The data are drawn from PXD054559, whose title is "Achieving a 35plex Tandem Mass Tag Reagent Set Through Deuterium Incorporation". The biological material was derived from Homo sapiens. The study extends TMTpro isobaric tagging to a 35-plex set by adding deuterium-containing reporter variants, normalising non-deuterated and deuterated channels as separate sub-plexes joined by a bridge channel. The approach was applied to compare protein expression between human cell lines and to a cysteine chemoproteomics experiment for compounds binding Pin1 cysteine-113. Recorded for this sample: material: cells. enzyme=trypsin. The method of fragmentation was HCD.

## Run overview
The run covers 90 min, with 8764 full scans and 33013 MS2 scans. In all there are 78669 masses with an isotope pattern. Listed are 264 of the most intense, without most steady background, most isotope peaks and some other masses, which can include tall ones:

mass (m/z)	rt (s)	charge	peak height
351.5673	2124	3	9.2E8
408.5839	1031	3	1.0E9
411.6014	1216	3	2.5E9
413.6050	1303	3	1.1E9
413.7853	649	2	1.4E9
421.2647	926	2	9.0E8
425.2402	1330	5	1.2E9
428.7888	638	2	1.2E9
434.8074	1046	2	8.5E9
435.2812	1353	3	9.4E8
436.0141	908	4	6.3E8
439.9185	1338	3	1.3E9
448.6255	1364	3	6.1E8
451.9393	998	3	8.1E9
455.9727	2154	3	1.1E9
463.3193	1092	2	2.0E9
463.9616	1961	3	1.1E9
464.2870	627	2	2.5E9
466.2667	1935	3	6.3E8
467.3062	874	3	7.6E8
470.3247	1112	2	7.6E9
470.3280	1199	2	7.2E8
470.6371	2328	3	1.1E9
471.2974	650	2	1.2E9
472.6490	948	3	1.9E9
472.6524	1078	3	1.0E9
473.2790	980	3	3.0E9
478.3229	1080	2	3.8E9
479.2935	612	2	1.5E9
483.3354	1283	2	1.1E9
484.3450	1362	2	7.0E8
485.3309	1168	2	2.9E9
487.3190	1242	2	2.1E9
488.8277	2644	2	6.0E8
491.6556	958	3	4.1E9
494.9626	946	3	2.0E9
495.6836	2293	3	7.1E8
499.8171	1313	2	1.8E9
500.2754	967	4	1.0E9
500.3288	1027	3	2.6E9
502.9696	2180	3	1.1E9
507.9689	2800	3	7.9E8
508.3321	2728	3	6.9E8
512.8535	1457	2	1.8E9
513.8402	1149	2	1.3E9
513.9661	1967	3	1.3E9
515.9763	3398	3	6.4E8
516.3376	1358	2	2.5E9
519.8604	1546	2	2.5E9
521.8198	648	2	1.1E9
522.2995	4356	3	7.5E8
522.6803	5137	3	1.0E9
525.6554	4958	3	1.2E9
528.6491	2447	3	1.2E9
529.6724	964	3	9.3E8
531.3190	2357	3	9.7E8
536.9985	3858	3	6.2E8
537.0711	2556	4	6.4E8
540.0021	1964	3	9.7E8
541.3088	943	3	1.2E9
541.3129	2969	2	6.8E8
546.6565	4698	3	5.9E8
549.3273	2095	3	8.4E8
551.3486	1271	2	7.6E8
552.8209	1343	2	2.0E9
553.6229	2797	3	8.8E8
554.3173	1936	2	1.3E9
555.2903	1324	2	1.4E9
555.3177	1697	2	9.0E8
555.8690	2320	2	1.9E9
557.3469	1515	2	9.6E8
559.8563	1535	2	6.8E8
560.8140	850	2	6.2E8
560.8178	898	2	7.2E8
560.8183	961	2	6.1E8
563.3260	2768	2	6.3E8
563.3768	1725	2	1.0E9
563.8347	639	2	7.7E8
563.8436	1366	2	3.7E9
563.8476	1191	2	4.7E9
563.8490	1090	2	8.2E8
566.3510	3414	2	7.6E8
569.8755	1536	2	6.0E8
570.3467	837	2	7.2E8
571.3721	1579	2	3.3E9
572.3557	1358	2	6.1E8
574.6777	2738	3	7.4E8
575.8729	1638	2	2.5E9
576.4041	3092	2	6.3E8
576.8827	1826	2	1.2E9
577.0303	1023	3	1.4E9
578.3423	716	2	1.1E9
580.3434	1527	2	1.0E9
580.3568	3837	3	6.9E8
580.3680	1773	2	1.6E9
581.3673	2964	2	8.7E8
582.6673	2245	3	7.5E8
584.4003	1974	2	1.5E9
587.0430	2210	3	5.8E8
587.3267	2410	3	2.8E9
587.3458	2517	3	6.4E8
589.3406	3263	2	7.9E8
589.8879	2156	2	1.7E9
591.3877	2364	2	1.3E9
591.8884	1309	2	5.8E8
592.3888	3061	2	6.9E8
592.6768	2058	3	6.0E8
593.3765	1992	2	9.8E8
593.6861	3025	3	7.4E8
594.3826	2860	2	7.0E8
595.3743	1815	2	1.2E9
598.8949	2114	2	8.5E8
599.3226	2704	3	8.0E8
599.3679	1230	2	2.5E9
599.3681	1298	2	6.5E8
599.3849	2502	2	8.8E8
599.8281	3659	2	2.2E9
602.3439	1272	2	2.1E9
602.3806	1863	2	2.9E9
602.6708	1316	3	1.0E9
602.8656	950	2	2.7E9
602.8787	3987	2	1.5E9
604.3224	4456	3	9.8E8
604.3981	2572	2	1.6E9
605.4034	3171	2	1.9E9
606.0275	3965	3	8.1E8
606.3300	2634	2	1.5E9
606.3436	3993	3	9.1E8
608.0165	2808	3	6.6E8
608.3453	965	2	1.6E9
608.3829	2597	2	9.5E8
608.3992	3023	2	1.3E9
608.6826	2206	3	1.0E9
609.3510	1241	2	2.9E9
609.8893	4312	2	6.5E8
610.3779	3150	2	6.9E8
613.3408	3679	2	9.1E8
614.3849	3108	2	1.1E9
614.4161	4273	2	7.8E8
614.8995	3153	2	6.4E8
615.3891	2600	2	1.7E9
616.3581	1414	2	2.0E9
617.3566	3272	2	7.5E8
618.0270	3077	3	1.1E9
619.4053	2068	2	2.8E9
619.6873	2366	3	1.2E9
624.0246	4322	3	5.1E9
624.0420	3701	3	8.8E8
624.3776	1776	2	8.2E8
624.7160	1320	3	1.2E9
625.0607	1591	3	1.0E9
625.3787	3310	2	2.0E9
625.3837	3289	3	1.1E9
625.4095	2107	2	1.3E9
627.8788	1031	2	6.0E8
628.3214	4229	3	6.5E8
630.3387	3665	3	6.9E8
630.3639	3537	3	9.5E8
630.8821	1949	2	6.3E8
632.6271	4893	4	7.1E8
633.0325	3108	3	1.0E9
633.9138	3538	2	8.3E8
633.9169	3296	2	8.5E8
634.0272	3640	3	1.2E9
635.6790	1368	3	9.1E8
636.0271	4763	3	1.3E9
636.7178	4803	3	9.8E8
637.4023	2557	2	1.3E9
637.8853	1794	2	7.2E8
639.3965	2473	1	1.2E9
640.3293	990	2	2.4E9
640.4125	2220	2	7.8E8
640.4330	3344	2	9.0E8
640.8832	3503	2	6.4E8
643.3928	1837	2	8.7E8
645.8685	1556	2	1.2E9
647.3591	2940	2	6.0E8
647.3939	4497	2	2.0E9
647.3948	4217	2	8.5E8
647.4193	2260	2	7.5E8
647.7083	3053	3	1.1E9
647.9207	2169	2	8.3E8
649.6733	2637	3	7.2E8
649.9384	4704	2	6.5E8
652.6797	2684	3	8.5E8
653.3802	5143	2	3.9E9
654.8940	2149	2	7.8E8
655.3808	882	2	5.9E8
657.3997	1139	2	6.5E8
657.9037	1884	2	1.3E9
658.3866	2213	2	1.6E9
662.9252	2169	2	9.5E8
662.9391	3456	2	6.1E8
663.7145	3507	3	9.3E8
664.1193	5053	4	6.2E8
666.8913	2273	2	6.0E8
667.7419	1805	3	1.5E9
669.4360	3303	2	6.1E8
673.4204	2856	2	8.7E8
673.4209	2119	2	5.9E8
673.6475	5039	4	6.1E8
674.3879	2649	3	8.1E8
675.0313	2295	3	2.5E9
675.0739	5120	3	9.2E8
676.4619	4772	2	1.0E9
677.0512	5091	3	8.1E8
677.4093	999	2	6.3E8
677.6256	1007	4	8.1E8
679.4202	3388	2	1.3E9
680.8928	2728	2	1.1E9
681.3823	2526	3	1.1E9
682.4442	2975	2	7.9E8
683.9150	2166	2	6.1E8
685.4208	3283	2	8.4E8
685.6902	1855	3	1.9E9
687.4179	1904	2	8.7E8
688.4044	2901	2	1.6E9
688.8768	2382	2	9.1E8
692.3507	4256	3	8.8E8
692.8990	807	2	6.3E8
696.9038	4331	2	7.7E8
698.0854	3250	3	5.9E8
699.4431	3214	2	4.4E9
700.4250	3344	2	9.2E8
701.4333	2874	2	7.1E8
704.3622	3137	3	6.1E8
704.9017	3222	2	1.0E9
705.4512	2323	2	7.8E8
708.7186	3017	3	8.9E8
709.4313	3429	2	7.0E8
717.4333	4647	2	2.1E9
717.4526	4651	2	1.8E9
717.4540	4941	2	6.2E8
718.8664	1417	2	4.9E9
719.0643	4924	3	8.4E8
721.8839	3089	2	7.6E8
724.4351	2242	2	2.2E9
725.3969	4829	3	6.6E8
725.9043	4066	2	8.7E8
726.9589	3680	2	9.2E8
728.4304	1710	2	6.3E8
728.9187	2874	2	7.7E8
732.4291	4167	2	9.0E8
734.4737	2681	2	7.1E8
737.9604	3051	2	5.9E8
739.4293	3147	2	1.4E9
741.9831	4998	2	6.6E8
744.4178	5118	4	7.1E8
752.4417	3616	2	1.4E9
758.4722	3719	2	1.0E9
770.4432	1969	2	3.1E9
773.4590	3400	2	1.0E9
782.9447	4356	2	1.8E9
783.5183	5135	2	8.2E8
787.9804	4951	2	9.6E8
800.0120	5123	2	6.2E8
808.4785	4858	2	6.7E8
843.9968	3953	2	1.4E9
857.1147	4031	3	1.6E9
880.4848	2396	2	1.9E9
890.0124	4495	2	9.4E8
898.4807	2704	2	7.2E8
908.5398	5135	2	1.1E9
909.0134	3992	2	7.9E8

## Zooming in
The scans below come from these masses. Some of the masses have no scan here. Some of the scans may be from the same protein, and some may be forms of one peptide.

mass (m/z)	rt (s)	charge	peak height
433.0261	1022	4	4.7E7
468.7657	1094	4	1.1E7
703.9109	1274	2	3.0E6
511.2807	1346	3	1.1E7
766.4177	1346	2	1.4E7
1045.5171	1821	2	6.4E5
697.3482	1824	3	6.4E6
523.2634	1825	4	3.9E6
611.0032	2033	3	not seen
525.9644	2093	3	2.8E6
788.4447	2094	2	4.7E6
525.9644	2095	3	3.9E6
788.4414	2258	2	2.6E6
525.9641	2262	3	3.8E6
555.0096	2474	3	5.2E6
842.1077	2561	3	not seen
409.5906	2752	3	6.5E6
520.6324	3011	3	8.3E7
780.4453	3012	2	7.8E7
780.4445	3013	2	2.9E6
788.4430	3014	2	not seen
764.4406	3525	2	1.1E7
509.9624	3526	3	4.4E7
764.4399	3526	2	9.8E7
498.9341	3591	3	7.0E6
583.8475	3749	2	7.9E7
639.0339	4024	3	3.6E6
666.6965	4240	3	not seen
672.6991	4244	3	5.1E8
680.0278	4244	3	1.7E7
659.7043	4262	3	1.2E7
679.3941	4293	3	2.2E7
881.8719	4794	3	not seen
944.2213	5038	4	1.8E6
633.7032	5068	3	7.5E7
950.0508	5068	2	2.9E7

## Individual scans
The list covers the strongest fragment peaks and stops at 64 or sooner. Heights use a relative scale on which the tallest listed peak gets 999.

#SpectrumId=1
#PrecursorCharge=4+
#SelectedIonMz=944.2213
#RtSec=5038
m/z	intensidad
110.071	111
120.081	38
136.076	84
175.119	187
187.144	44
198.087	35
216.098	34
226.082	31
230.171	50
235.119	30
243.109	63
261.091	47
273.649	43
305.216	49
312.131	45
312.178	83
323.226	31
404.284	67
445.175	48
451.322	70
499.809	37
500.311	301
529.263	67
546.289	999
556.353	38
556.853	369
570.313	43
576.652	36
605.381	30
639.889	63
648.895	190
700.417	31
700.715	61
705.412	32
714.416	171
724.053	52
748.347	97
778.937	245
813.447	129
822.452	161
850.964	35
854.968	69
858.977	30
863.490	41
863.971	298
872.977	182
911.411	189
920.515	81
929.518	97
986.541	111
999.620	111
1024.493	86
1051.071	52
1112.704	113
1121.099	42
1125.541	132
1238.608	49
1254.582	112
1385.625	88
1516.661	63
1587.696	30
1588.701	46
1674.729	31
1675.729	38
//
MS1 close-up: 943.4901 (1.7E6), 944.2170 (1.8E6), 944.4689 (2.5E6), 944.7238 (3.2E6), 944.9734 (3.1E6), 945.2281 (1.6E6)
Peak assignments:
175.12 y1 +R
312.18 y2 +H
546.29 y4 +PH
273.65 y4^2
748.35 y6 +SD
911.41 y7 +Y
1024.49 y8 +L
1125.54 y9 +T
1254.58 y10 +E
1385.63 y11 +M
1516.66 y12 +M
1587.70 y13 +A
1674.73 y14 +S
999.62 b3 +[TMTpro]-K[TMTpro]FD
500.31 b3^2
1112.70 b4 +I
556.85 b4^2
605.38 b5^2 +P
648.90 b6^2 +S
714.42 b7^2 +M
778.94 b8^2 +E
822.45 b9^2 +S
872.98 b10^2 +T
929.52 b11^2 +L
986.54 b12^2 +N
529.26 y4-NH3
639.89 b6-H2O^2
705.41 b7-H2O^2
813.45 b9-H2O^2
863.97 b10-H2O^2
920.52 b11-H2O^2
1121.10 b15-NH3^2
198.09 int. QS-H2O
216.10 int. QS
235.12 int. PH
243.11 int. NQ
261.09 int. ME
445.18 int. PSME
110.07 imm(H)
120.08 imm(F)
136.08 imm(Y)
305.22 cleaved tag
1588.70 y13 M+1
1675.73 y14 M+1
Best hit: [TMTpro]-K[TMTpro]FDIPSMESTLNQSAMMETLYSDPHHR
P(correct): 0.99

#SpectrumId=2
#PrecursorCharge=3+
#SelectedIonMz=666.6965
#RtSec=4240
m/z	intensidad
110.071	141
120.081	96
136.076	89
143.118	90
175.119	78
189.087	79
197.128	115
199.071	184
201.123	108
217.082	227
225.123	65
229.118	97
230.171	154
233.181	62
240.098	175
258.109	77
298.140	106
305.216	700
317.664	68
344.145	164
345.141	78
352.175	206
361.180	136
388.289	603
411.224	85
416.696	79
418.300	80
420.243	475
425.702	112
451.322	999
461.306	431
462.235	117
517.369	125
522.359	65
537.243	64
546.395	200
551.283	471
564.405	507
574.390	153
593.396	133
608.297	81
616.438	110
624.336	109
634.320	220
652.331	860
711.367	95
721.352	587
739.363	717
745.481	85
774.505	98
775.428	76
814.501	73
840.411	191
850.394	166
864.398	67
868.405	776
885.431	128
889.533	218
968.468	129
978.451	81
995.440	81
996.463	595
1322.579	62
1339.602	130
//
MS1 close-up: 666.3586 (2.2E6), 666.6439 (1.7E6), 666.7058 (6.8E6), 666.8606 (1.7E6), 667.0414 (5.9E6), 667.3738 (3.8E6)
Peak assignments:
451.32 y1 +K[TMTpro]
564.41 y2 +L
774.51 y4 +D[Dehydrated]I
889.53 y5 +D
420.24 b1 +[TMTpro]-D
551.28 b2 +M
652.33 b3 +T
739.36 b4 +S
868.41 b5 +E
996.46 b6 +Q
546.40 y2-H2O
634.32 b3-H2O
721.35 b4-H2O
850.39 b5-H2O
978.45 b6-H2O
624.34 a3
711.37 a4
840.41 a5
968.47 a6
189.09 int. TS
199.07 int. SE-H2O
201.12 int. LD-CO
217.08 int. SE
229.12 int. LD
240.10 int. EQ-H2O
258.11 int. EQ
345.14 int. SEQ
305.22 cleaved tag
Best hit: [TMTpro]-DMTSEQLDD[Dehydrated]ILK[TMTpro]
P(correct): 0.55
Other candidates: [TMTpro]-DMTSEQLD[Dehydrated]DILK[TMTpro] 0.10

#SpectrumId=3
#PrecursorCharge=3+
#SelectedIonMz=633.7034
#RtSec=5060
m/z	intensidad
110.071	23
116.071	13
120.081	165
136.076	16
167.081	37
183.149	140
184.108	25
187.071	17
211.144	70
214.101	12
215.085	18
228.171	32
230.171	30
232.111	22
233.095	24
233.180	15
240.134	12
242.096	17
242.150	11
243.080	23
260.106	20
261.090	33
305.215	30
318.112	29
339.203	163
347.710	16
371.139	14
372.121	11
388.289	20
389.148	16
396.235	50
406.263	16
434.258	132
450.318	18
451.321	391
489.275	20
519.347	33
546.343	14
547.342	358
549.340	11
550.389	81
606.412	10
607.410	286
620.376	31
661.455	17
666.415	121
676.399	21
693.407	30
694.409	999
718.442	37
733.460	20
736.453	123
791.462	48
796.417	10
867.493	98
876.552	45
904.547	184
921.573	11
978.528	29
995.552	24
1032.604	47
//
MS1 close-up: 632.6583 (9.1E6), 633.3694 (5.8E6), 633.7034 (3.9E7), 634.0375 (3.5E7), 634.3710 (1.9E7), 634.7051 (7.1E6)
Peak assignments:
451.32 y1 +K[TMTpro]
550.39 y2 +V
607.41 y3 +G
736.45 y4 +E
867.49 y5 +M
995.55 y6 +Q
434.26 b1 +[TMTpro]-E
547.34 b2 +L
694.41 b3 +F
791.46 b4 +P
904.55 b5 +I
1032.60 b6 +Q
718.44 y4-H2O
978.53 y6-NH3
489.28 y6-H2O^2
676.40 b3-H2O
406.26 a1
519.35 a2
666.42 a3
876.55 a5
183.15 int. PI-CO
187.07 int. EG
211.14 int. PI
232.11 int. QM-CO
233.10 int. ME-CO
242.15 int. IQ
243.08 int. ME-H2O
260.11 int. QM
261.09 int. ME
318.11 int. MEG
339.20 int. PIQ
371.14 int. QME-H2O
389.15 int. QME
120.08 imm(F)
305.22 cleaved tag
Best hit: [TMTpro]-ELFPIQMEGVK[TMTpro]
P(correct): 0.99

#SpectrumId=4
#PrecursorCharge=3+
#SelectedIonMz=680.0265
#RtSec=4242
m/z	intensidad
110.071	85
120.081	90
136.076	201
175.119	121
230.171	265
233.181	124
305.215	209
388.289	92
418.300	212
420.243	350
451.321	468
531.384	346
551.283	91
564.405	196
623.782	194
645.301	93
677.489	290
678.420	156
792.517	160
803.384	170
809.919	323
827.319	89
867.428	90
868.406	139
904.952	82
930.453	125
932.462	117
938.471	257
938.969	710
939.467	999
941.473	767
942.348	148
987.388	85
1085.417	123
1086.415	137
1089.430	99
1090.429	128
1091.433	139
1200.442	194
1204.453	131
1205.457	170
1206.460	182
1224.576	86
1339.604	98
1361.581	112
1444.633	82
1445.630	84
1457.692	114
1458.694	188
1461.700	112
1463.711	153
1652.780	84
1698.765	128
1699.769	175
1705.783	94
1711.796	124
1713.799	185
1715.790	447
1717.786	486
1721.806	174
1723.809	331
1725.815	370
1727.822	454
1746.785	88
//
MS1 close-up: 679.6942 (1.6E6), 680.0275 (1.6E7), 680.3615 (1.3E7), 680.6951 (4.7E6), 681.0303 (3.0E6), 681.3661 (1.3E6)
Peak assignments:
451.32 y1 +K[TMTpro]
564.41 y2 +L
677.49 y3 +I
792.52 y4 +D
809.92 y11^2
420.24 b1 +[TMTpro]-D
551.28 b2 +M
868.41 b5 +TSE
1361.58 b9
305.22 cleaved tag
Best hit: [TMTpro]-DMTSEQLDDILK[TMTpro] + a sodium ion in place of a proton (+21.982 Da) (site open)
P(correct): 0.90

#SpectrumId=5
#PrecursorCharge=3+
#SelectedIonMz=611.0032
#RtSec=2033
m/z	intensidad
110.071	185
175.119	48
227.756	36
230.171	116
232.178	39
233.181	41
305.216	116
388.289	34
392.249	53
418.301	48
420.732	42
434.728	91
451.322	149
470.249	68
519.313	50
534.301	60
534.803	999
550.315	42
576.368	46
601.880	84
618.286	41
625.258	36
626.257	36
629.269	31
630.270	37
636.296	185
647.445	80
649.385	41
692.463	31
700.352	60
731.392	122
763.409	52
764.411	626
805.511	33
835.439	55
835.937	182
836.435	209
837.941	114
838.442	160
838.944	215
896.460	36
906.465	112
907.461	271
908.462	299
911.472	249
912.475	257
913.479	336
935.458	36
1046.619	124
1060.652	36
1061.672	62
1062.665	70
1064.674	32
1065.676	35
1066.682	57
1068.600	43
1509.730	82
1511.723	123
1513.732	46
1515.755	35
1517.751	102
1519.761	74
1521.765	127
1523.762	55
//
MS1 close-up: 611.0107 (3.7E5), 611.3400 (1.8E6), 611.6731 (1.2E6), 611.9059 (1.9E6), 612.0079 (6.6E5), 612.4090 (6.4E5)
Peak assignments: none
Best hit: none found

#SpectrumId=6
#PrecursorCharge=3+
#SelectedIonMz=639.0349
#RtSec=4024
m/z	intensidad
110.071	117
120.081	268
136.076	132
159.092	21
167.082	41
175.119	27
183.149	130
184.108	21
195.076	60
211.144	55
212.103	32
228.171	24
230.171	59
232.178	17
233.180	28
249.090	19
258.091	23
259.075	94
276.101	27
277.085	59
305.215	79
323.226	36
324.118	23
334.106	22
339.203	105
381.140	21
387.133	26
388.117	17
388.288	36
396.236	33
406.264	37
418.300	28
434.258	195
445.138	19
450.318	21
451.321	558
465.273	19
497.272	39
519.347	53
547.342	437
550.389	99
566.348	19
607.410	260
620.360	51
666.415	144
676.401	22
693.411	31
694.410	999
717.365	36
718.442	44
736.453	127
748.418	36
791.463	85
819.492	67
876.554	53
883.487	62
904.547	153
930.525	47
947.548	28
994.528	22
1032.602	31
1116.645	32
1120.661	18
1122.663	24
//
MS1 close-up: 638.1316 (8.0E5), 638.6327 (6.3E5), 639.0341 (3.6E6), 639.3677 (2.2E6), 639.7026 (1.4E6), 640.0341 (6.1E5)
Relative to scan 3, the neutral mass is about 15.99 Da heavier. Shared peaks include that scan's b3, b4, b5, b6, y1, y2, y3 and y4. Shifted by that mass: that scan's y5 to 883.49.
Peak assignments:
451.32 y1 +K[TMTpro]
550.39 y2 +V
607.41 y3 +G
736.45 y4 +E
883.49 y5 +M[Oxidation]
434.26 b1 +[TMTpro]-E
547.34 b2 +L
694.41 b3 +F
791.46 b4 +P
904.55 b5 +I
1032.60 b6 +Q
718.44 y4-H2O
819.49 y5-CH4SO
947.55 y6-CH4SO
994.53 y6-NH3
497.27 y6-H2O^2
676.40 b3-H2O
406.26 a1
519.35 a2
666.42 a3
876.55 a5
183.15 int. PI-CO
211.14 int. PI
249.09 int. M[Oxidation]E-CO
259.08 int. M[Oxidation]E-H2O
276.10 int. QM[Oxidation]
277.09 int. M[Oxidation]E
334.11 int. M[Oxidation]EG
339.20 int. PIQ
120.08 imm(F)
305.22 cleaved tag
Best hit: [TMTpro]-ELFPIQM[Oxidation]EGVK[TMTpro]
P(correct): 0.99

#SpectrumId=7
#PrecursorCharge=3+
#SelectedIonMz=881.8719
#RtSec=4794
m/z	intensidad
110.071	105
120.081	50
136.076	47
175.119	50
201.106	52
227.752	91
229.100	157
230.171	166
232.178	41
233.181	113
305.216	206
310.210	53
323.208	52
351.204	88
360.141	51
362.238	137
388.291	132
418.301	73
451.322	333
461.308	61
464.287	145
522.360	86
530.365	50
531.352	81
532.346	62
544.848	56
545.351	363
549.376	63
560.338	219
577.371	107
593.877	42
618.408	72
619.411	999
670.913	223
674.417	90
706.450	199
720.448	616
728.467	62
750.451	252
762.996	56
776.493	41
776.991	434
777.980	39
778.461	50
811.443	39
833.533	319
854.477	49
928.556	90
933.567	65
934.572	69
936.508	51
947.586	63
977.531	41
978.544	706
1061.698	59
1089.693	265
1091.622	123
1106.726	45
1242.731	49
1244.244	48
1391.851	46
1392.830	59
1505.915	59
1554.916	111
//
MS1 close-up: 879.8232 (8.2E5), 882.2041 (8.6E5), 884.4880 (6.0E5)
Peak assignments:
451.32 y1 +K[TMTpro]
522.36 y2 +A
619.41 y3 +P
310.21 y3^2
750.45 y4 +M
978.54 y6 +PM
1091.62 y7 +L
1554.92 y12
362.24 b1 +[TMTpro]-G
560.34 b3 +PT
1089.69 b5 +PK[TMTpro]
545.35 b5^2
593.88 b6^2 +P
670.91 b8^2 +PG
720.45 b9^2 +V
776.99 b10^2 +I
833.53 b11^2 +L
947.59 b13^2 +PM
532.35 a3
1061.70 a5
201.11 int. PM-CO
229.10 int. PM
351.20 int. PPGV
360.14 int. PMM
464.29 int. PPGVI
530.37 int. PK[TMTpro]
577.37 int. PPGVIL
728.47 int. PTPK[TMTpro]
305.22 cleaved tag
Best hit: [TMTpro]-GPTPK[TMTpro]PPGVILPMMPAK[TMTpro]
P(correct): 0.99

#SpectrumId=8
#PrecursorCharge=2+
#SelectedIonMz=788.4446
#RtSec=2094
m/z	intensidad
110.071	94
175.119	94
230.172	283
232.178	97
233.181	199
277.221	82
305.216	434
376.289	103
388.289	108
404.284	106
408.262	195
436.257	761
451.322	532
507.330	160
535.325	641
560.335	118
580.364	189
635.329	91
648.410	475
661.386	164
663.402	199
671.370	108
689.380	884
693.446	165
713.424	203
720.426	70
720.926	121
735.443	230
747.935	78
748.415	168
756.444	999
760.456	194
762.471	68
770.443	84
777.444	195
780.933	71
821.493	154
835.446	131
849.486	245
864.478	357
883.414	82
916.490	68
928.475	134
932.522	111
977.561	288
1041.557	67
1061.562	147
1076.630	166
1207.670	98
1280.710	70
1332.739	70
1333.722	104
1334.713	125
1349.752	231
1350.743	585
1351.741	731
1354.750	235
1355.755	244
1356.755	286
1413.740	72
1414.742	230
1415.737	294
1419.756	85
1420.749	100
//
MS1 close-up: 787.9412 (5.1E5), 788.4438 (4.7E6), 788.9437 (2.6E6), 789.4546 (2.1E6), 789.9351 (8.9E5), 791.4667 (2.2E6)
Peak assignments:
451.32 y1 +K[TMTpro]
580.36 y2 +E
928.48 y5 +SNM[Oxidation]
1041.56 y6 +L
436.26 b1 +[TMTpro]-M
535.33 b2 +V
648.41 b3 +L
735.44 b4 +S
849.49 b5 +N
663.40 y3-CH4SO
777.44 y4-CH4SO
864.48 y5-CH4SO
977.56 y6-CH4SO
1076.63 y7-CH4SO
932.52 b6-CH4SO
1061.56 b7-CH4SO
408.26 a1
507.33 a2
821.49 a5
756.44 precursor-CH4SO^2
305.22 cleaved tag
Best hit: [TMTpro]-MVLSNM[Oxidation]EK[TMTpro]
P(correct): 0.99

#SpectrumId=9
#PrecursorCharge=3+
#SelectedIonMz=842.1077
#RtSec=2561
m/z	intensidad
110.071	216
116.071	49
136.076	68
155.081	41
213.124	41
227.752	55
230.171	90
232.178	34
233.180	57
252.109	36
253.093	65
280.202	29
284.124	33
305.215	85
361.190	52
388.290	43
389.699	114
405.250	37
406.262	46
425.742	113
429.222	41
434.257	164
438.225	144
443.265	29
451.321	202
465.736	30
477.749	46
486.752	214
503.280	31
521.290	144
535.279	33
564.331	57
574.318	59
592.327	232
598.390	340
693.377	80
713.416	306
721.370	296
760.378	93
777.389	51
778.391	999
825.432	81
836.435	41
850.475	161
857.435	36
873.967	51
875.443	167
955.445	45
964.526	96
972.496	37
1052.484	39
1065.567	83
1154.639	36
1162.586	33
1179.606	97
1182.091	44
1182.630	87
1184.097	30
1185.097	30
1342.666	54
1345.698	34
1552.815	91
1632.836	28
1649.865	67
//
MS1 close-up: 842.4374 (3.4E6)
Peak assignments:
451.32 y1 +K[TMTpro]
598.39 y2 +F
713.42 y3 +D
850.48 y4 +H
425.74 y4^2
964.53 y5 +N
1065.57 y6 +T
1179.61 y7 +N
1342.67 y8 +Y
1552.82 y10 +PL
1649.87 y11 +P
825.43 y11^2
873.97 y12^2 +P
434.26 b1 +[TMTpro]-E
521.29 b2 +S
592.33 b3 +A
721.37 b4 +E
778.39 b5 +G
875.44 b6 +P
972.50 b7 +P
1182.63 b9 +PL
1345.70 b10 +Y
1162.59 y7-NH3
1632.84 y11-NH3
503.28 b2-H2O
574.32 b3-H2O
760.38 b5-H2O
857.44 b6-H2O
955.45 b15-NH3^2
406.26 a1
564.33 a3
693.38 a4
1154.64 a9
836.44 precursor-NH3^3
155.08 int. GP
252.11 int. NH
253.09 int. HD
284.12 int. EGP
405.25 int. PPPL
110.07 imm(H)
136.08 imm(Y)
305.22 cleaved tag
Best hit: [TMTpro]-ESAEGPPPLYNTNHDFK[TMTpro]
P(correct): 0.99

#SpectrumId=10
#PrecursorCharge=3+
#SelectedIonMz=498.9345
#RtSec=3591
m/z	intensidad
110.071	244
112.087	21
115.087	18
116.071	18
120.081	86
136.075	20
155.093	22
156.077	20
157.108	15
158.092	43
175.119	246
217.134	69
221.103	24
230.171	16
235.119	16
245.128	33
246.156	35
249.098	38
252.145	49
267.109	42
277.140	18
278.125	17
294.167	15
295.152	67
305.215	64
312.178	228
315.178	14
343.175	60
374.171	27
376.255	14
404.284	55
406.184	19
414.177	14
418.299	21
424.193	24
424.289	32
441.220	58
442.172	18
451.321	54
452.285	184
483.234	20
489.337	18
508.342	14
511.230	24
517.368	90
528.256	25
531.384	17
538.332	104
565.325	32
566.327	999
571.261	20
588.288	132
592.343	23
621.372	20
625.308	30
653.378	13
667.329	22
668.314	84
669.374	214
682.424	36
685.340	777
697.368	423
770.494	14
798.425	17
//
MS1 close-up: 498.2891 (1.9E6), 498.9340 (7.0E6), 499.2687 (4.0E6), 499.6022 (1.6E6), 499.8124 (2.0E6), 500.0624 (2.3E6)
Peak assignments:
175.12 y1 +R
312.18 y2 +H
441.22 y3 +E
588.29 y4 +F
685.34 y5 +P
343.18 y5^2
798.43 y6 +I
452.29 b1 +[TMTpro]-F
566.33 b2 +N
697.37 b3 +M
157.11 y1-H2O
158.09 y1-NH3
294.17 y2-H2O
295.15 y2-NH3
424.19 y3-NH3
571.26 y4-NH3
667.33 y5-H2O
668.31 y5-NH3
424.29 a1
538.33 a2
669.37 a3
217.13 int. PF-CO
245.13 int. PF
249.10 int. EH-H2O
267.11 int. EH
374.17 int. PFE
414.18 int. FEH
511.23 int. PFEH
110.07 imm(H)
112.09 imm(R-NH3)
120.08 imm(F)
305.22 cleaved tag
Best hit: [TMTpro]-FNMIPFEHR
P(correct): 0.99

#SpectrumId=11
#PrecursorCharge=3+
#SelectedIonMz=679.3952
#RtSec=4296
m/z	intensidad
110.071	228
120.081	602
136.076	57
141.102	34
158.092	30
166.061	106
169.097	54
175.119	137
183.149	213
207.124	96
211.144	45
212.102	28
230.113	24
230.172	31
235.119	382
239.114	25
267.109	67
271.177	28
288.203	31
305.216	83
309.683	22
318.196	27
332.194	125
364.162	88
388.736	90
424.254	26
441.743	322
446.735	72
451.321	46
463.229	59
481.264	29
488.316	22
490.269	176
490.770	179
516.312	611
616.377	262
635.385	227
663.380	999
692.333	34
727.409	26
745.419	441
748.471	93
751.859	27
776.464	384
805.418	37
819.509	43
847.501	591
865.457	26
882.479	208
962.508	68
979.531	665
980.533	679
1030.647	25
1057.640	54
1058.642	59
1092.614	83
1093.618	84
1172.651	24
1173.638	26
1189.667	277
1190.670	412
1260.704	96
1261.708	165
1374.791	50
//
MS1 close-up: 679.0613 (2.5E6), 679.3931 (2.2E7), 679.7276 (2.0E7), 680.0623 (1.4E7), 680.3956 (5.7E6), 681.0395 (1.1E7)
Peak assignments:
175.12 y1 +R
288.20 y2 +L
616.38 y5 +VTQ
745.42 y6 +E
882.48 y7 +H
441.74 y7^2
979.53 y8 +P
490.27 y8^2
1092.61 y9 +L
1189.67 y10 +P
1260.70 y11 +A
516.31 b2 +[TMTpro]-PN
663.38 b3 +F
776.46 b4 +L
847.50 b5 +A
1057.64 b7 +PL
158.09 y1-NH3
271.18 y2-NH3
727.41 y6-H2O
865.46 y7-NH3
962.51 y8-NH3
481.26 y8-H2O^2
1172.65 y10-NH3
488.32 a2
635.39 a3
748.47 a4
819.51 a5
141.10 int. AP-CO
169.10 int. AP
183.15 int. PL-CO
207.12 int. PH-CO
211.14 int. PL
212.10 int. TQ-H2O
230.11 int. TQ
235.12 int. PH
239.11 int. HE-CO
267.11 int. HE
332.19 int. FLA
364.16 int. PHE
463.23 int. PHEV
692.33 int. PHEVTQ
110.07 imm(H)
120.08 imm(F)
305.22 cleaved tag
490.77 y8^2 M+1
980.53 y8 M+1
1058.64 b7 M+1
1093.62 y9 M+1
Best hit: [TMTpro]-PNFLAPLPHEVTQLR
P(correct): 0.99

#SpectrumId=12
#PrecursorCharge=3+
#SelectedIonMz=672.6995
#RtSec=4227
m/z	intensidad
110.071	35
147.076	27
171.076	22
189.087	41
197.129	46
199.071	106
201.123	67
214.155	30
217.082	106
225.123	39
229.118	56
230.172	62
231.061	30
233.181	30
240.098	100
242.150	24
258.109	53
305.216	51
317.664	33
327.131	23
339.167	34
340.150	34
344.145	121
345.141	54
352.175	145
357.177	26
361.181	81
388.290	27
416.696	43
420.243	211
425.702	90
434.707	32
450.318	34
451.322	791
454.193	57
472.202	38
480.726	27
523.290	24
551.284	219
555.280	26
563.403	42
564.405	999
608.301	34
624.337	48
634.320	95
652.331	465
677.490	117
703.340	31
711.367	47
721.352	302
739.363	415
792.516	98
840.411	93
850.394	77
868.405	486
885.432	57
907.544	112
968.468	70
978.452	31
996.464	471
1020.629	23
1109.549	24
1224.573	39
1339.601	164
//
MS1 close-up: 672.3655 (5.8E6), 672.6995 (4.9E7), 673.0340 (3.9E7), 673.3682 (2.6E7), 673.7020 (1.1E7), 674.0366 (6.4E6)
Relative to scan 4, the neutral mass is about 21.98 Da lighter. The peaks in common include that scan's b1, b2, b5, y1, y2, y3 and y4. Shifted by that mass: that scan's b9 to 1339.60.
Peak assignments:
451.32 y1 +K[TMTpro]
564.41 y2 +L
677.49 y3 +I
792.52 y4 +D
907.54 y5 +D
1020.63 y6 +L
420.24 b1 +[TMTpro]-D
551.28 b2 +M
652.33 b3 +T
739.36 b4 +S
868.41 b5 +E
996.46 b6 +Q
1109.55 b7 +L
1224.57 b8 +D
1339.60 b9 +D
634.32 b3-H2O
721.35 b4-H2O
850.39 b5-H2O
978.45 b6-H2O
523.29 a2
624.34 a3
711.37 a4
840.41 a5
968.47 a6
171.08 int. TS-H2O
189.09 int. TS
199.07 int. SE-H2O
201.12 int. LD-CO
214.16 int. QL-CO
217.08 int. SE
229.12 int. LD
231.06 int. DD
240.10 int. EQ-H2O
242.15 int. QL
258.11 int. EQ
327.13 int. SEQ-H2O
344.15 int. LDD
345.14 int. SEQ
357.18 int. QLD
472.20 int. QLDD
305.22 cleaved tag
Best hit: [TMTpro]-DMTSEQLDDILK[TMTpro]
P(correct): 0.99

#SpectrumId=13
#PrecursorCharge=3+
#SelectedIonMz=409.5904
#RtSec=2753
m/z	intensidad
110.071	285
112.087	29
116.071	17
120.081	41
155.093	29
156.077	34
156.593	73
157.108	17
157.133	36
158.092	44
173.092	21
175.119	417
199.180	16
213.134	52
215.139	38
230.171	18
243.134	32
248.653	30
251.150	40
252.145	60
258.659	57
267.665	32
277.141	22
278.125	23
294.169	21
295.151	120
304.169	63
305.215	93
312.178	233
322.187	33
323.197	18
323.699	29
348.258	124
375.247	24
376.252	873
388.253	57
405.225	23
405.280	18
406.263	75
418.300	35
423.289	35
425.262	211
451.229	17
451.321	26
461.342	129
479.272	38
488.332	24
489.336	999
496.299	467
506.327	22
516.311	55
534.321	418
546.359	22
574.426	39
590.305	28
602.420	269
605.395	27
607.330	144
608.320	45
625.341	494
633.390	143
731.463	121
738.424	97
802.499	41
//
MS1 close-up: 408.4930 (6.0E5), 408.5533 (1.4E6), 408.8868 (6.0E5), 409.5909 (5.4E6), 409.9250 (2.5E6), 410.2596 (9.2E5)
Peak assignments:
175.12 y1 +R
312.18 y2 +H
156.59 y2^2
425.26 y3 +L
213.13 y3^2
496.30 y4 +A
248.65 y4^2
625.34 y5 +E
738.42 y6 +L
376.25 b1 +[TMTpro]-A
489.34 b2 +L
602.42 b3 +L
731.46 b4 +E
802.50 b5 +A
157.11 y1-H2O
158.09 y1-NH3
294.17 y2-H2O
295.15 y2-NH3
479.27 y4-NH3
607.33 y5-H2O
608.32 y5-NH3
304.17 y5-H2O^2
348.26 a1
461.34 a2
574.43 a3
215.14 int. LE-CO
243.13 int. LE
251.15 int. LH
322.19 int. ALH
451.23 int. EALH
110.07 imm(H)
112.09 imm(R-NH3)
305.22 cleaved tag
Best hit: [TMTpro]-ALLEALHR
P(correct): 0.99

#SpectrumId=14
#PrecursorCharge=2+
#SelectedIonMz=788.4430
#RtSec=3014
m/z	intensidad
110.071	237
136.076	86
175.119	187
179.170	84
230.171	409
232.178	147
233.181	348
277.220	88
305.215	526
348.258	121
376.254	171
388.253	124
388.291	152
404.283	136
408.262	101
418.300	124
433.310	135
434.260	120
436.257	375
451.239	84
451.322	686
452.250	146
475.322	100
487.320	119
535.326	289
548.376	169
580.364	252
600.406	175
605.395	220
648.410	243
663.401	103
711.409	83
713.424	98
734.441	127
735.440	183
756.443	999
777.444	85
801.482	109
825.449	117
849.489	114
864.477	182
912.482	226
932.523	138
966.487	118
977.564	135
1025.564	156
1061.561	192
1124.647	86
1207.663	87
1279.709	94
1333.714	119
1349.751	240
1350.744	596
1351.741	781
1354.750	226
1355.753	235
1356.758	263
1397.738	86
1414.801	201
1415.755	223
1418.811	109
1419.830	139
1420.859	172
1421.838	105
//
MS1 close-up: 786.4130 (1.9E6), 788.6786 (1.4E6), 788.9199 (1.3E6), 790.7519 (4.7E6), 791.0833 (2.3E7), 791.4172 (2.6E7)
Peak assignments:
451.32 y1 +K[TMTpro]
580.36 y2 +E
711.41 y3 +M
825.45 y4 +N
912.48 y5 +S
1025.56 y6 +L
452.25 b1 +[TMTpro]-M[Oxidation]
433.31 y1-H2O
487.32 b2-CH4SO
600.41 b3-CH4SO
801.48 b5-CH4SO
932.52 b6-CH4SO
1061.56 b7-CH4SO
756.44 precursor-CH4SO^2
305.22 cleaved tag
Best hit: [TMTpro]-M[Oxidation]VLSNMEK[TMTpro]
P(correct): 0.50
Other candidates: [TMTpro]-MVLSNM[Oxidation]EK[TMTpro] 0.40

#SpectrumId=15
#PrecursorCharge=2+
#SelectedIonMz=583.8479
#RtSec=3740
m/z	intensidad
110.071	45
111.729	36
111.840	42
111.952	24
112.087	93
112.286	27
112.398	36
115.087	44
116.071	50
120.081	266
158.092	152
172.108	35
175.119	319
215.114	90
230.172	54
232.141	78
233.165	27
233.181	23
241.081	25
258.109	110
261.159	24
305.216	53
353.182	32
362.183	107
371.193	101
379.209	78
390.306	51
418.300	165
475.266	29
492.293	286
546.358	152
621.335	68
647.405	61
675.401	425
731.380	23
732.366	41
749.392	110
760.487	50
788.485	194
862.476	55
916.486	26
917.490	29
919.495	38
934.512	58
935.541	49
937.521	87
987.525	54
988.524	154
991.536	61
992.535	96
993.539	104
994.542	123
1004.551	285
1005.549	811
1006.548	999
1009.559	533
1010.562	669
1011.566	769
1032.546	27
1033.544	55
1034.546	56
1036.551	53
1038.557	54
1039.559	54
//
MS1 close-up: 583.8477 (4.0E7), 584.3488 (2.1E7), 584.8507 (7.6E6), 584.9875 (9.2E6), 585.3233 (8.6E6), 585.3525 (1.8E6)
Peak assignments:
175.12 y1 +R
232.14 y2 +G
379.21 y3 +F
492.29 y4 +L
621.34 y5 +E
749.39 y6 +Q
418.30 b1 +[TMTpro]-L
546.36 b2 +Q
675.40 b3 +E
788.49 b4 +L
158.09 y1-NH3
215.11 y2-NH3
362.18 y3-NH3
475.27 y4-NH3
731.38 y6-H2O
732.37 y6-NH3
390.31 a1
647.41 a3
760.49 a4
353.18 int. QEL-H2O
371.19 int. QEL
112.09 imm(R-NH3)
120.08 imm(F)
305.22 cleaved tag
Best hit: [TMTpro]-LQELFGR
P(correct): 0.99

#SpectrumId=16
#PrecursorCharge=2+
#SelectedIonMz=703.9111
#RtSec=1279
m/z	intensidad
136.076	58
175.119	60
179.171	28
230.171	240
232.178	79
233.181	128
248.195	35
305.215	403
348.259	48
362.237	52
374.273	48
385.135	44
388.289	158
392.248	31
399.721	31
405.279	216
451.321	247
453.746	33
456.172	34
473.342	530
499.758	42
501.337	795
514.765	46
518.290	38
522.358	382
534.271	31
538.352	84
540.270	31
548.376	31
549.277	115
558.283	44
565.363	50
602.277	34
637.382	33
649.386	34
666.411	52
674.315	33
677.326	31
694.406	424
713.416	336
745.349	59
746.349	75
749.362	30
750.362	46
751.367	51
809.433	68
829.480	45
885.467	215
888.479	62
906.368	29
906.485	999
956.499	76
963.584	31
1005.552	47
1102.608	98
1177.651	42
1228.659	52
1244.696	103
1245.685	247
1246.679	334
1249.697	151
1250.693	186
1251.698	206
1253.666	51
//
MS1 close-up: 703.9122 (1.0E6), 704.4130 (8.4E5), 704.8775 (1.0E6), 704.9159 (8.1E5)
Peak assignments:
451.32 y1 +K[TMTpro]
522.36 y2 +A
637.38 y3 +D
694.41 y4 +G
809.43 y5 +D
906.49 y6 +P
453.75 y6^2
1005.55 y7 +V
501.34 b2 +[TMTpro]-PV
713.42 b4 +PD
885.47 b6 +GD
956.50 b7 +A
888.48 y6-H2O
374.27 a1
473.34 a2
385.14 int. PDGD
456.17 int. PDGDA
305.22 cleaved tag
Best hit: [TMTpro]-PVPDGDAK[TMTpro]
P(correct): 0.99

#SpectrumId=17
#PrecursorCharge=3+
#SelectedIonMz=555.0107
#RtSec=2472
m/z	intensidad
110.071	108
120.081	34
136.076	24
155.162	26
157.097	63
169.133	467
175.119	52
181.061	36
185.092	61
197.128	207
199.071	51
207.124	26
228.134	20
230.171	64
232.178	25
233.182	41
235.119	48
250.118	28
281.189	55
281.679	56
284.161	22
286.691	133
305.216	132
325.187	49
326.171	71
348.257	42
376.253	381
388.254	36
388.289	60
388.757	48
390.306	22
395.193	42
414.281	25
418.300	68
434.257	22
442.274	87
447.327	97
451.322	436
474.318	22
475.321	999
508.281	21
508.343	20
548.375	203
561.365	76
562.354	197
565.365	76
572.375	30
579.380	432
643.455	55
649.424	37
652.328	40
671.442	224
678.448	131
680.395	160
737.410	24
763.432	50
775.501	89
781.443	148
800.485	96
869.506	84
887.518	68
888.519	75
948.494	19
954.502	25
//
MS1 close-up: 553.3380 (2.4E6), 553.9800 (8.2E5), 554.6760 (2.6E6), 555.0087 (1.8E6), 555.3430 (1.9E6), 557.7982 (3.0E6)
Peak assignments:
451.32 y1 +K[TMTpro]
579.38 y2 +Q
678.45 y3 +V
775.50 y4 +P
388.25 y4^2
376.25 b1 +[TMTpro]-A
475.32 b2 +V
572.38 b3 +P
671.44 b4 +V
800.49 b5 +E
887.52 b6 +S
562.35 y2-NH3
281.68 y2-NH3^2
869.51 b6-H2O
348.26 a1
447.33 a2
157.10 int. SP-CO
169.13 int. VP-CO
185.09 int. SP
197.13 int. VP
228.13 int. VQ
284.16 int. SPV
325.19 int. PVQ
326.17 int. PVE
305.22 cleaved tag
388.76 y4^2 M+1
888.52 b6 M+1
Best hit: [TMTpro]-AVPVESPVQK[TMTpro] isolated at M+1
P(correct): 0.99

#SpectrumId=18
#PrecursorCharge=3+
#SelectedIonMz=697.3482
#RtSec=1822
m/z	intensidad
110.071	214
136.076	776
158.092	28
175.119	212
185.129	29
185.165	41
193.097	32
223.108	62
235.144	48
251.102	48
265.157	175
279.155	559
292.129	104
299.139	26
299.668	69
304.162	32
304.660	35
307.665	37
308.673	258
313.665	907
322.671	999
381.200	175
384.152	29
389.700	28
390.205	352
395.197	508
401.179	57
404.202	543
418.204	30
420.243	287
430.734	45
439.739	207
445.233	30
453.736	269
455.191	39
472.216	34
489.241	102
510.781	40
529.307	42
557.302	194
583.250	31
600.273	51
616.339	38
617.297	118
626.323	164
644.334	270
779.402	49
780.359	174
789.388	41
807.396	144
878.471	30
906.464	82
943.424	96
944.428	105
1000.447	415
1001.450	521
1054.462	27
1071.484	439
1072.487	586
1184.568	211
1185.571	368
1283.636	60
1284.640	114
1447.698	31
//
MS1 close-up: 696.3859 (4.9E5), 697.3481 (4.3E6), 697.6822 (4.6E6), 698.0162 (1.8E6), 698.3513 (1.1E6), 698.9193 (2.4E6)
Peak assignments:
175.12 y1 +R
304.16 y2 +E
418.20 y3 +N
489.24 y4 +A
617.30 y5 +Q
780.36 y6 +Y
943.42 y7 +Y
472.22 y7^2
1000.45 y8 +G
1071.48 y9 +A
1184.57 y10 +I
1283.64 y11 +V
420.24 b1 +[TMTpro]-D
557.30 b2 +H
279.16 b2^2
644.33 b3 +S
322.67 b3^2
807.40 b4 +Y
404.20 b4^2
906.46 b5 +V
453.74 b5^2
158.09 y1-NH3
401.18 y3-NH3
600.27 y5-NH3
1054.46 y9-NH3
626.32 b3-H2O
313.67 b3-H2O^2
789.39 b4-H2O
395.20 b4-H2O^2
529.31 a2
616.34 a3
779.40 a4
878.47 a5
185.13 int. IA
223.11 int. SY-CO
251.10 int. SY
292.13 int. YQ
384.15 int. GYY
455.19 int. YYQ
110.07 imm(H)
136.08 imm(Y)
944.43 y7 M+1
1001.45 y8 M+1
1072.49 y9 M+1
Best hit: [TMTpro]-DHSYVIAGYYQANER
P(correct): 0.99

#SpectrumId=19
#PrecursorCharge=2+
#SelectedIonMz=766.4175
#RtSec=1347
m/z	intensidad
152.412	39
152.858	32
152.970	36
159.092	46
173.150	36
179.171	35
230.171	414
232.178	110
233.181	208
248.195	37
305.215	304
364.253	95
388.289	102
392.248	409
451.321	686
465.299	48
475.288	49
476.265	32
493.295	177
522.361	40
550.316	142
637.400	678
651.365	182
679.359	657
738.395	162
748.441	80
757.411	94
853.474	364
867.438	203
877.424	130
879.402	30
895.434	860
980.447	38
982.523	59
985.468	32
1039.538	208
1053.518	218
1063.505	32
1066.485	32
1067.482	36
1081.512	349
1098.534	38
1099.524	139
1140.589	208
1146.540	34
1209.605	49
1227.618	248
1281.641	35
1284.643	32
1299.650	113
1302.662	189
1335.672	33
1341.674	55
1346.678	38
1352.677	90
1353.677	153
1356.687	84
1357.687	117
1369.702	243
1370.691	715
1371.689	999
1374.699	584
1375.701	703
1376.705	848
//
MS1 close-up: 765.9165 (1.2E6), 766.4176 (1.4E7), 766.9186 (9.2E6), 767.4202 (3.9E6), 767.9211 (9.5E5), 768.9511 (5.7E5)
Peak assignments:
451.32 y1 +K[TMTpro]
637.40 y2 +W
853.47 y4 +SE
982.52 y5 +E
1039.54 y6 +G
1140.59 y7 +T
392.25 b1 +[TMTpro]-S
493.30 b2 +T
550.32 b3 +G
679.36 b4 +E
895.43 b6 +SE
1081.51 b7 +W
475.29 b2-H2O
877.42 b6-H2O
1063.51 b7-H2O
364.25 a1
465.30 a2
651.37 a4
867.44 a6
1053.52 a7
757.41 precursor-H2O^2
159.09 imm(W)
305.22 cleaved tag
Best hit: [TMTpro]-STGESEWK[TMTpro]
P(correct): 0.99

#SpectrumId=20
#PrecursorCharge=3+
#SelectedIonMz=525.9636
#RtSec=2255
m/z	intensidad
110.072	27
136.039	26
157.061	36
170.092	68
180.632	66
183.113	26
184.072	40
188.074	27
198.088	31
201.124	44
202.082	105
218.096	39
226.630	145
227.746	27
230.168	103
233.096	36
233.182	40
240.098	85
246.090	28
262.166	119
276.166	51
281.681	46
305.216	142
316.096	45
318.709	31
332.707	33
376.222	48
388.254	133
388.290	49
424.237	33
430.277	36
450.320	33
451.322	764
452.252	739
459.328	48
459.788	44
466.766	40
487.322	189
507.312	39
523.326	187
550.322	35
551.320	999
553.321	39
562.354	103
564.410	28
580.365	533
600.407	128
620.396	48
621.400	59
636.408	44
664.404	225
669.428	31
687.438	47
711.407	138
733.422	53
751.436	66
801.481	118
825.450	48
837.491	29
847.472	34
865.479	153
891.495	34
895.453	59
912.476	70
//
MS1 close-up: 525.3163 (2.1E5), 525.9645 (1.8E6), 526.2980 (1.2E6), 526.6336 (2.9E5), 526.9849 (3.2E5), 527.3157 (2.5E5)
Peak assignments:
451.32 y1 +K[TMTpro]
580.37 y2 +E
711.41 y3 +M
825.45 y4 +N
912.48 y5 +S
452.25 b1 +[TMTpro]-M[Oxidation]
551.32 b2 +V
664.40 b3 +L
751.44 b4 +S
865.48 b5 +N
562.35 y2-H2O
281.68 y2-H2O^2
895.45 y5-NH3
487.32 b2-CH4SO
600.41 b3-CH4SO
687.44 b4-CH4SO
733.42 b4-H2O
801.48 b5-CH4SO
847.47 b5-H2O
523.33 a2
636.41 a3
837.49 a5
183.11 int. LS-H2O
184.07 int. SN-H2O
201.12 int. LS
202.08 int. SN
218.10 int. NM-CO
246.09 int. NM
305.22 cleaved tag
Best hit: [TMTpro]-M[Oxidation]VLSNMEK[TMTpro]
P(correct): 0.99

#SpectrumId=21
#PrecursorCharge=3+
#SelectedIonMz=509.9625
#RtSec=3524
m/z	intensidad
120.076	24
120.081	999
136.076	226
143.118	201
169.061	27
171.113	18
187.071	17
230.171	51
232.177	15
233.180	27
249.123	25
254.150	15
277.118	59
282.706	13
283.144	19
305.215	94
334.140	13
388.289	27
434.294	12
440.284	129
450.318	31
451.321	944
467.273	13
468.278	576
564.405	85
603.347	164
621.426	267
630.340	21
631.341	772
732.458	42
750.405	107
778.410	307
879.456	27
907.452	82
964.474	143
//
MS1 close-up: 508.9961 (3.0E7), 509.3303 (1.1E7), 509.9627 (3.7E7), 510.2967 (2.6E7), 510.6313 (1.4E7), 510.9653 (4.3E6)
Peak assignments:
451.32 y1 +K[TMTpro]
564.41 y2 +I
282.71 y2^2
621.43 y3 +G
468.28 b1 +[TMTpro]-Y
631.34 b2 +Y
778.41 b3 +F
907.45 b4 +E
964.47 b5 +G
434.29 y1-NH3
732.46 y4-H2O
440.28 a1
603.35 a2
879.46 a4
143.12 int. GI-CO
169.06 int. EG-H2O
171.11 int. GI
187.07 int. EG
249.12 int. FE-CO
277.12 int. FE
334.14 int. FEG
120.08 imm(F)
136.08 imm(Y)
305.22 cleaved tag
Best hit: [TMTpro]-YYFEGIK[TMTpro]
P(correct): 0.99

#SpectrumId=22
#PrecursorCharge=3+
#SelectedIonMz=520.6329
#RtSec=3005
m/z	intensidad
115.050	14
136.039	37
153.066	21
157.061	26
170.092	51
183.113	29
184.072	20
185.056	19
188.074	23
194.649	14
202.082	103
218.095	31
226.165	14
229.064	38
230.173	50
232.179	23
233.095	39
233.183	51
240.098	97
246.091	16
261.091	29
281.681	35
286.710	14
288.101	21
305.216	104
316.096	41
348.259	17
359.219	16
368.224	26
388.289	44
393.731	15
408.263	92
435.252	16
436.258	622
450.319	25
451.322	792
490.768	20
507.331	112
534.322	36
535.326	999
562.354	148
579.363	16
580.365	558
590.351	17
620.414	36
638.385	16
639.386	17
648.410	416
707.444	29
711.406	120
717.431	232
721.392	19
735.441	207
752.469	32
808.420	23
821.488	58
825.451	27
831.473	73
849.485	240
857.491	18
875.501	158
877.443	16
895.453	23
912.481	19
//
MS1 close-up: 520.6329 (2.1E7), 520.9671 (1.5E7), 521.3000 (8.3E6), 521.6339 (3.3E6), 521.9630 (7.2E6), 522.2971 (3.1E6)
Compared with scan 20, the neutral mass is about 15.99 Da lighter. Recurring here: scan 20's y1, y2, y3, y4 and y5. Shifted by that mass: that scan's b1 to 436.26, b2 to 535.33, b3 to 648.41, b4 to 735.44, b5 to 849.49.
Peak assignments:
451.32 y1 +K[TMTpro]
226.17 y1^2
580.37 y2 +E
711.41 y3 +M
825.45 y4 +N
912.48 y5 +S
436.26 b1 +[TMTpro]-M
535.33 b2 +V
648.41 b3 +L
735.44 b4 +S
849.49 b5 +N
562.35 y2-H2O
281.68 y2-H2O^2
808.42 y4-NH3
895.45 y5-NH3
717.43 b4-H2O
831.47 b5-H2O
408.26 a1
507.33 a2
620.41 a3
707.44 a4
821.49 a5
184.07 int. SN-H2O
202.08 int. SN
218.10 int. NM-CO
233.10 int. ME-CO
246.09 int. NM
261.09 int. ME
305.22 cleaved tag
Best hit: [TMTpro]-MVLSNMEK[TMTpro]
P(correct): 0.99

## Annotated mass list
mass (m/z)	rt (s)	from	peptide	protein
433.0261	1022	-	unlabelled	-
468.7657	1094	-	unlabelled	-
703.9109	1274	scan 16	[TMTpro]-PVPDGDAK[TMTpro]	SH3PXD2B
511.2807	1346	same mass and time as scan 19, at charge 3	[TMTpro]-STGESEWK[TMTpro]	C1QBP
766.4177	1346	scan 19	[TMTpro]-STGESEWK[TMTpro]	C1QBP
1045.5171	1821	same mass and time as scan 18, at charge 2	[TMTpro]-DHSYVIAGYYQANER	EMC8
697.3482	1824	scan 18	[TMTpro]-DHSYVIAGYYQANER	EMC8
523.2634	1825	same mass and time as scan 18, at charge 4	[TMTpro]-DHSYVIAGYYQANER	EMC8
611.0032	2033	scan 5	unlabelled	-
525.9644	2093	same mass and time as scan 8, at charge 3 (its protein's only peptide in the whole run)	[TMTpro]-MVLSNM[Oxidation]EK[TMTpro]	IMPA1 (rests on one peptide)
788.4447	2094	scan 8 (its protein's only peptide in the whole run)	[TMTpro]-MVLSNM[Oxidation]EK[TMTpro]	IMPA1 (rests on one peptide)
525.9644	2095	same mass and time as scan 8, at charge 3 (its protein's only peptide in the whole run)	[TMTpro]-MVLSNM[Oxidation]EK[TMTpro]	IMPA1 (rests on one peptide)
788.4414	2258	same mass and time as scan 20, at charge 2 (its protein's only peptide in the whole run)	[TMTpro]-M[Oxidation]VLSNMEK[TMTpro]	IMPA1 (rests on one peptide)
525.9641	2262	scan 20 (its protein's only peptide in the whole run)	[TMTpro]-M[Oxidation]VLSNMEK[TMTpro]	IMPA1 (rests on one peptide)
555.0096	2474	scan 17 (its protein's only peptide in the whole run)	[TMTpro]-AVPVESPVQK[TMTpro] isolated at M+1	SLC35B2 (rests on one peptide)
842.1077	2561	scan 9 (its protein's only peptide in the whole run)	[TMTpro]-ESAEGPPPLYNTNHDFK[TMTpro]	FOXJ2 (rests on one peptide)
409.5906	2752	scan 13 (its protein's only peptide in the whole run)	[TMTpro]-ALLEALHR	PUS7L (rests on one peptide)
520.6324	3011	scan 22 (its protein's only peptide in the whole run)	[TMTpro]-MVLSNMEK[TMTpro]	IMPA1 (rests on one peptide)
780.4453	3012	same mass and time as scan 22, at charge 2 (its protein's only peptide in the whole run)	[TMTpro]-MVLSNMEK[TMTpro]	IMPA1 (rests on one peptide)
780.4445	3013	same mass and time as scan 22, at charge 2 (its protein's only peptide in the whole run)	[TMTpro]-MVLSNMEK[TMTpro]	IMPA1 (rests on one peptide)
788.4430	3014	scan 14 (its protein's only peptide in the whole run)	[TMTpro]-M[Oxidation]VLSNMEK[TMTpro] (site uncertain)	IMPA1 (rests on one peptide)
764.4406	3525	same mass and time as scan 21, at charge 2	[TMTpro]-YYFEGIK[TMTpro]	AHSA1
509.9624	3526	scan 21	[TMTpro]-YYFEGIK[TMTpro]	AHSA1
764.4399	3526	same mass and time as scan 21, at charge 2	[TMTpro]-YYFEGIK[TMTpro]	AHSA1
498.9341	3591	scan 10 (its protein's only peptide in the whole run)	[TMTpro]-FNMIPFEHR	ARHGAP10 (rests on one peptide)
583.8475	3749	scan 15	[TMTpro]-LQELFGR	TTC27
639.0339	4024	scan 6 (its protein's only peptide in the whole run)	[TMTpro]-ELFPIQM[Oxidation]EGVK[TMTpro]	TOMM40 (rests on one peptide)
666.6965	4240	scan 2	[TMTpro]-DMTSEQLDD[Dehydrated]ILK[TMTpro] (uncertain)	ATP1A1, if the peptide is right
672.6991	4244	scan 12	[TMTpro]-DMTSEQLDDILK[TMTpro]	ATP1A1
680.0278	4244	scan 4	[TMTpro]-DMTSEQLDDILK[TMTpro] with a sodium ion in place of a proton (+21.982 Da) (unlocalised)	ATP1A1
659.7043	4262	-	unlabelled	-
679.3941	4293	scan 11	[TMTpro]-PNFLAPLPHEVTQLR	SH3PXD2B
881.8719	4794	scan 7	[TMTpro]-GPTPK[TMTpro]PPGVILPMMPAK[TMTpro]	SH3PXD2B
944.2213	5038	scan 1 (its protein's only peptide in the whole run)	[TMTpro]-K[TMTpro]FDIPSMESTLNQSAMMETLYSDPHHR	CEP85 (rests on one peptide)
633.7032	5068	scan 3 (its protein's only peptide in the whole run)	[TMTpro]-ELFPIQMEGVK[TMTpro]	TOMM40 (rests on one peptide)
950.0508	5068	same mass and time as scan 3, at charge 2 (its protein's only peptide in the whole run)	[TMTpro]-ELFPIQMEGVK[TMTpro]	TOMM40 (rests on one peptide)

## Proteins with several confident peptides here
- Scans 7, 11 and 16: 3 peptides of SH3 and PX domain-containing protein 2B (SH3PXD2B, A1X283). These scans cover residues 329-336, 434-448 and 551-567 of its 911 residues.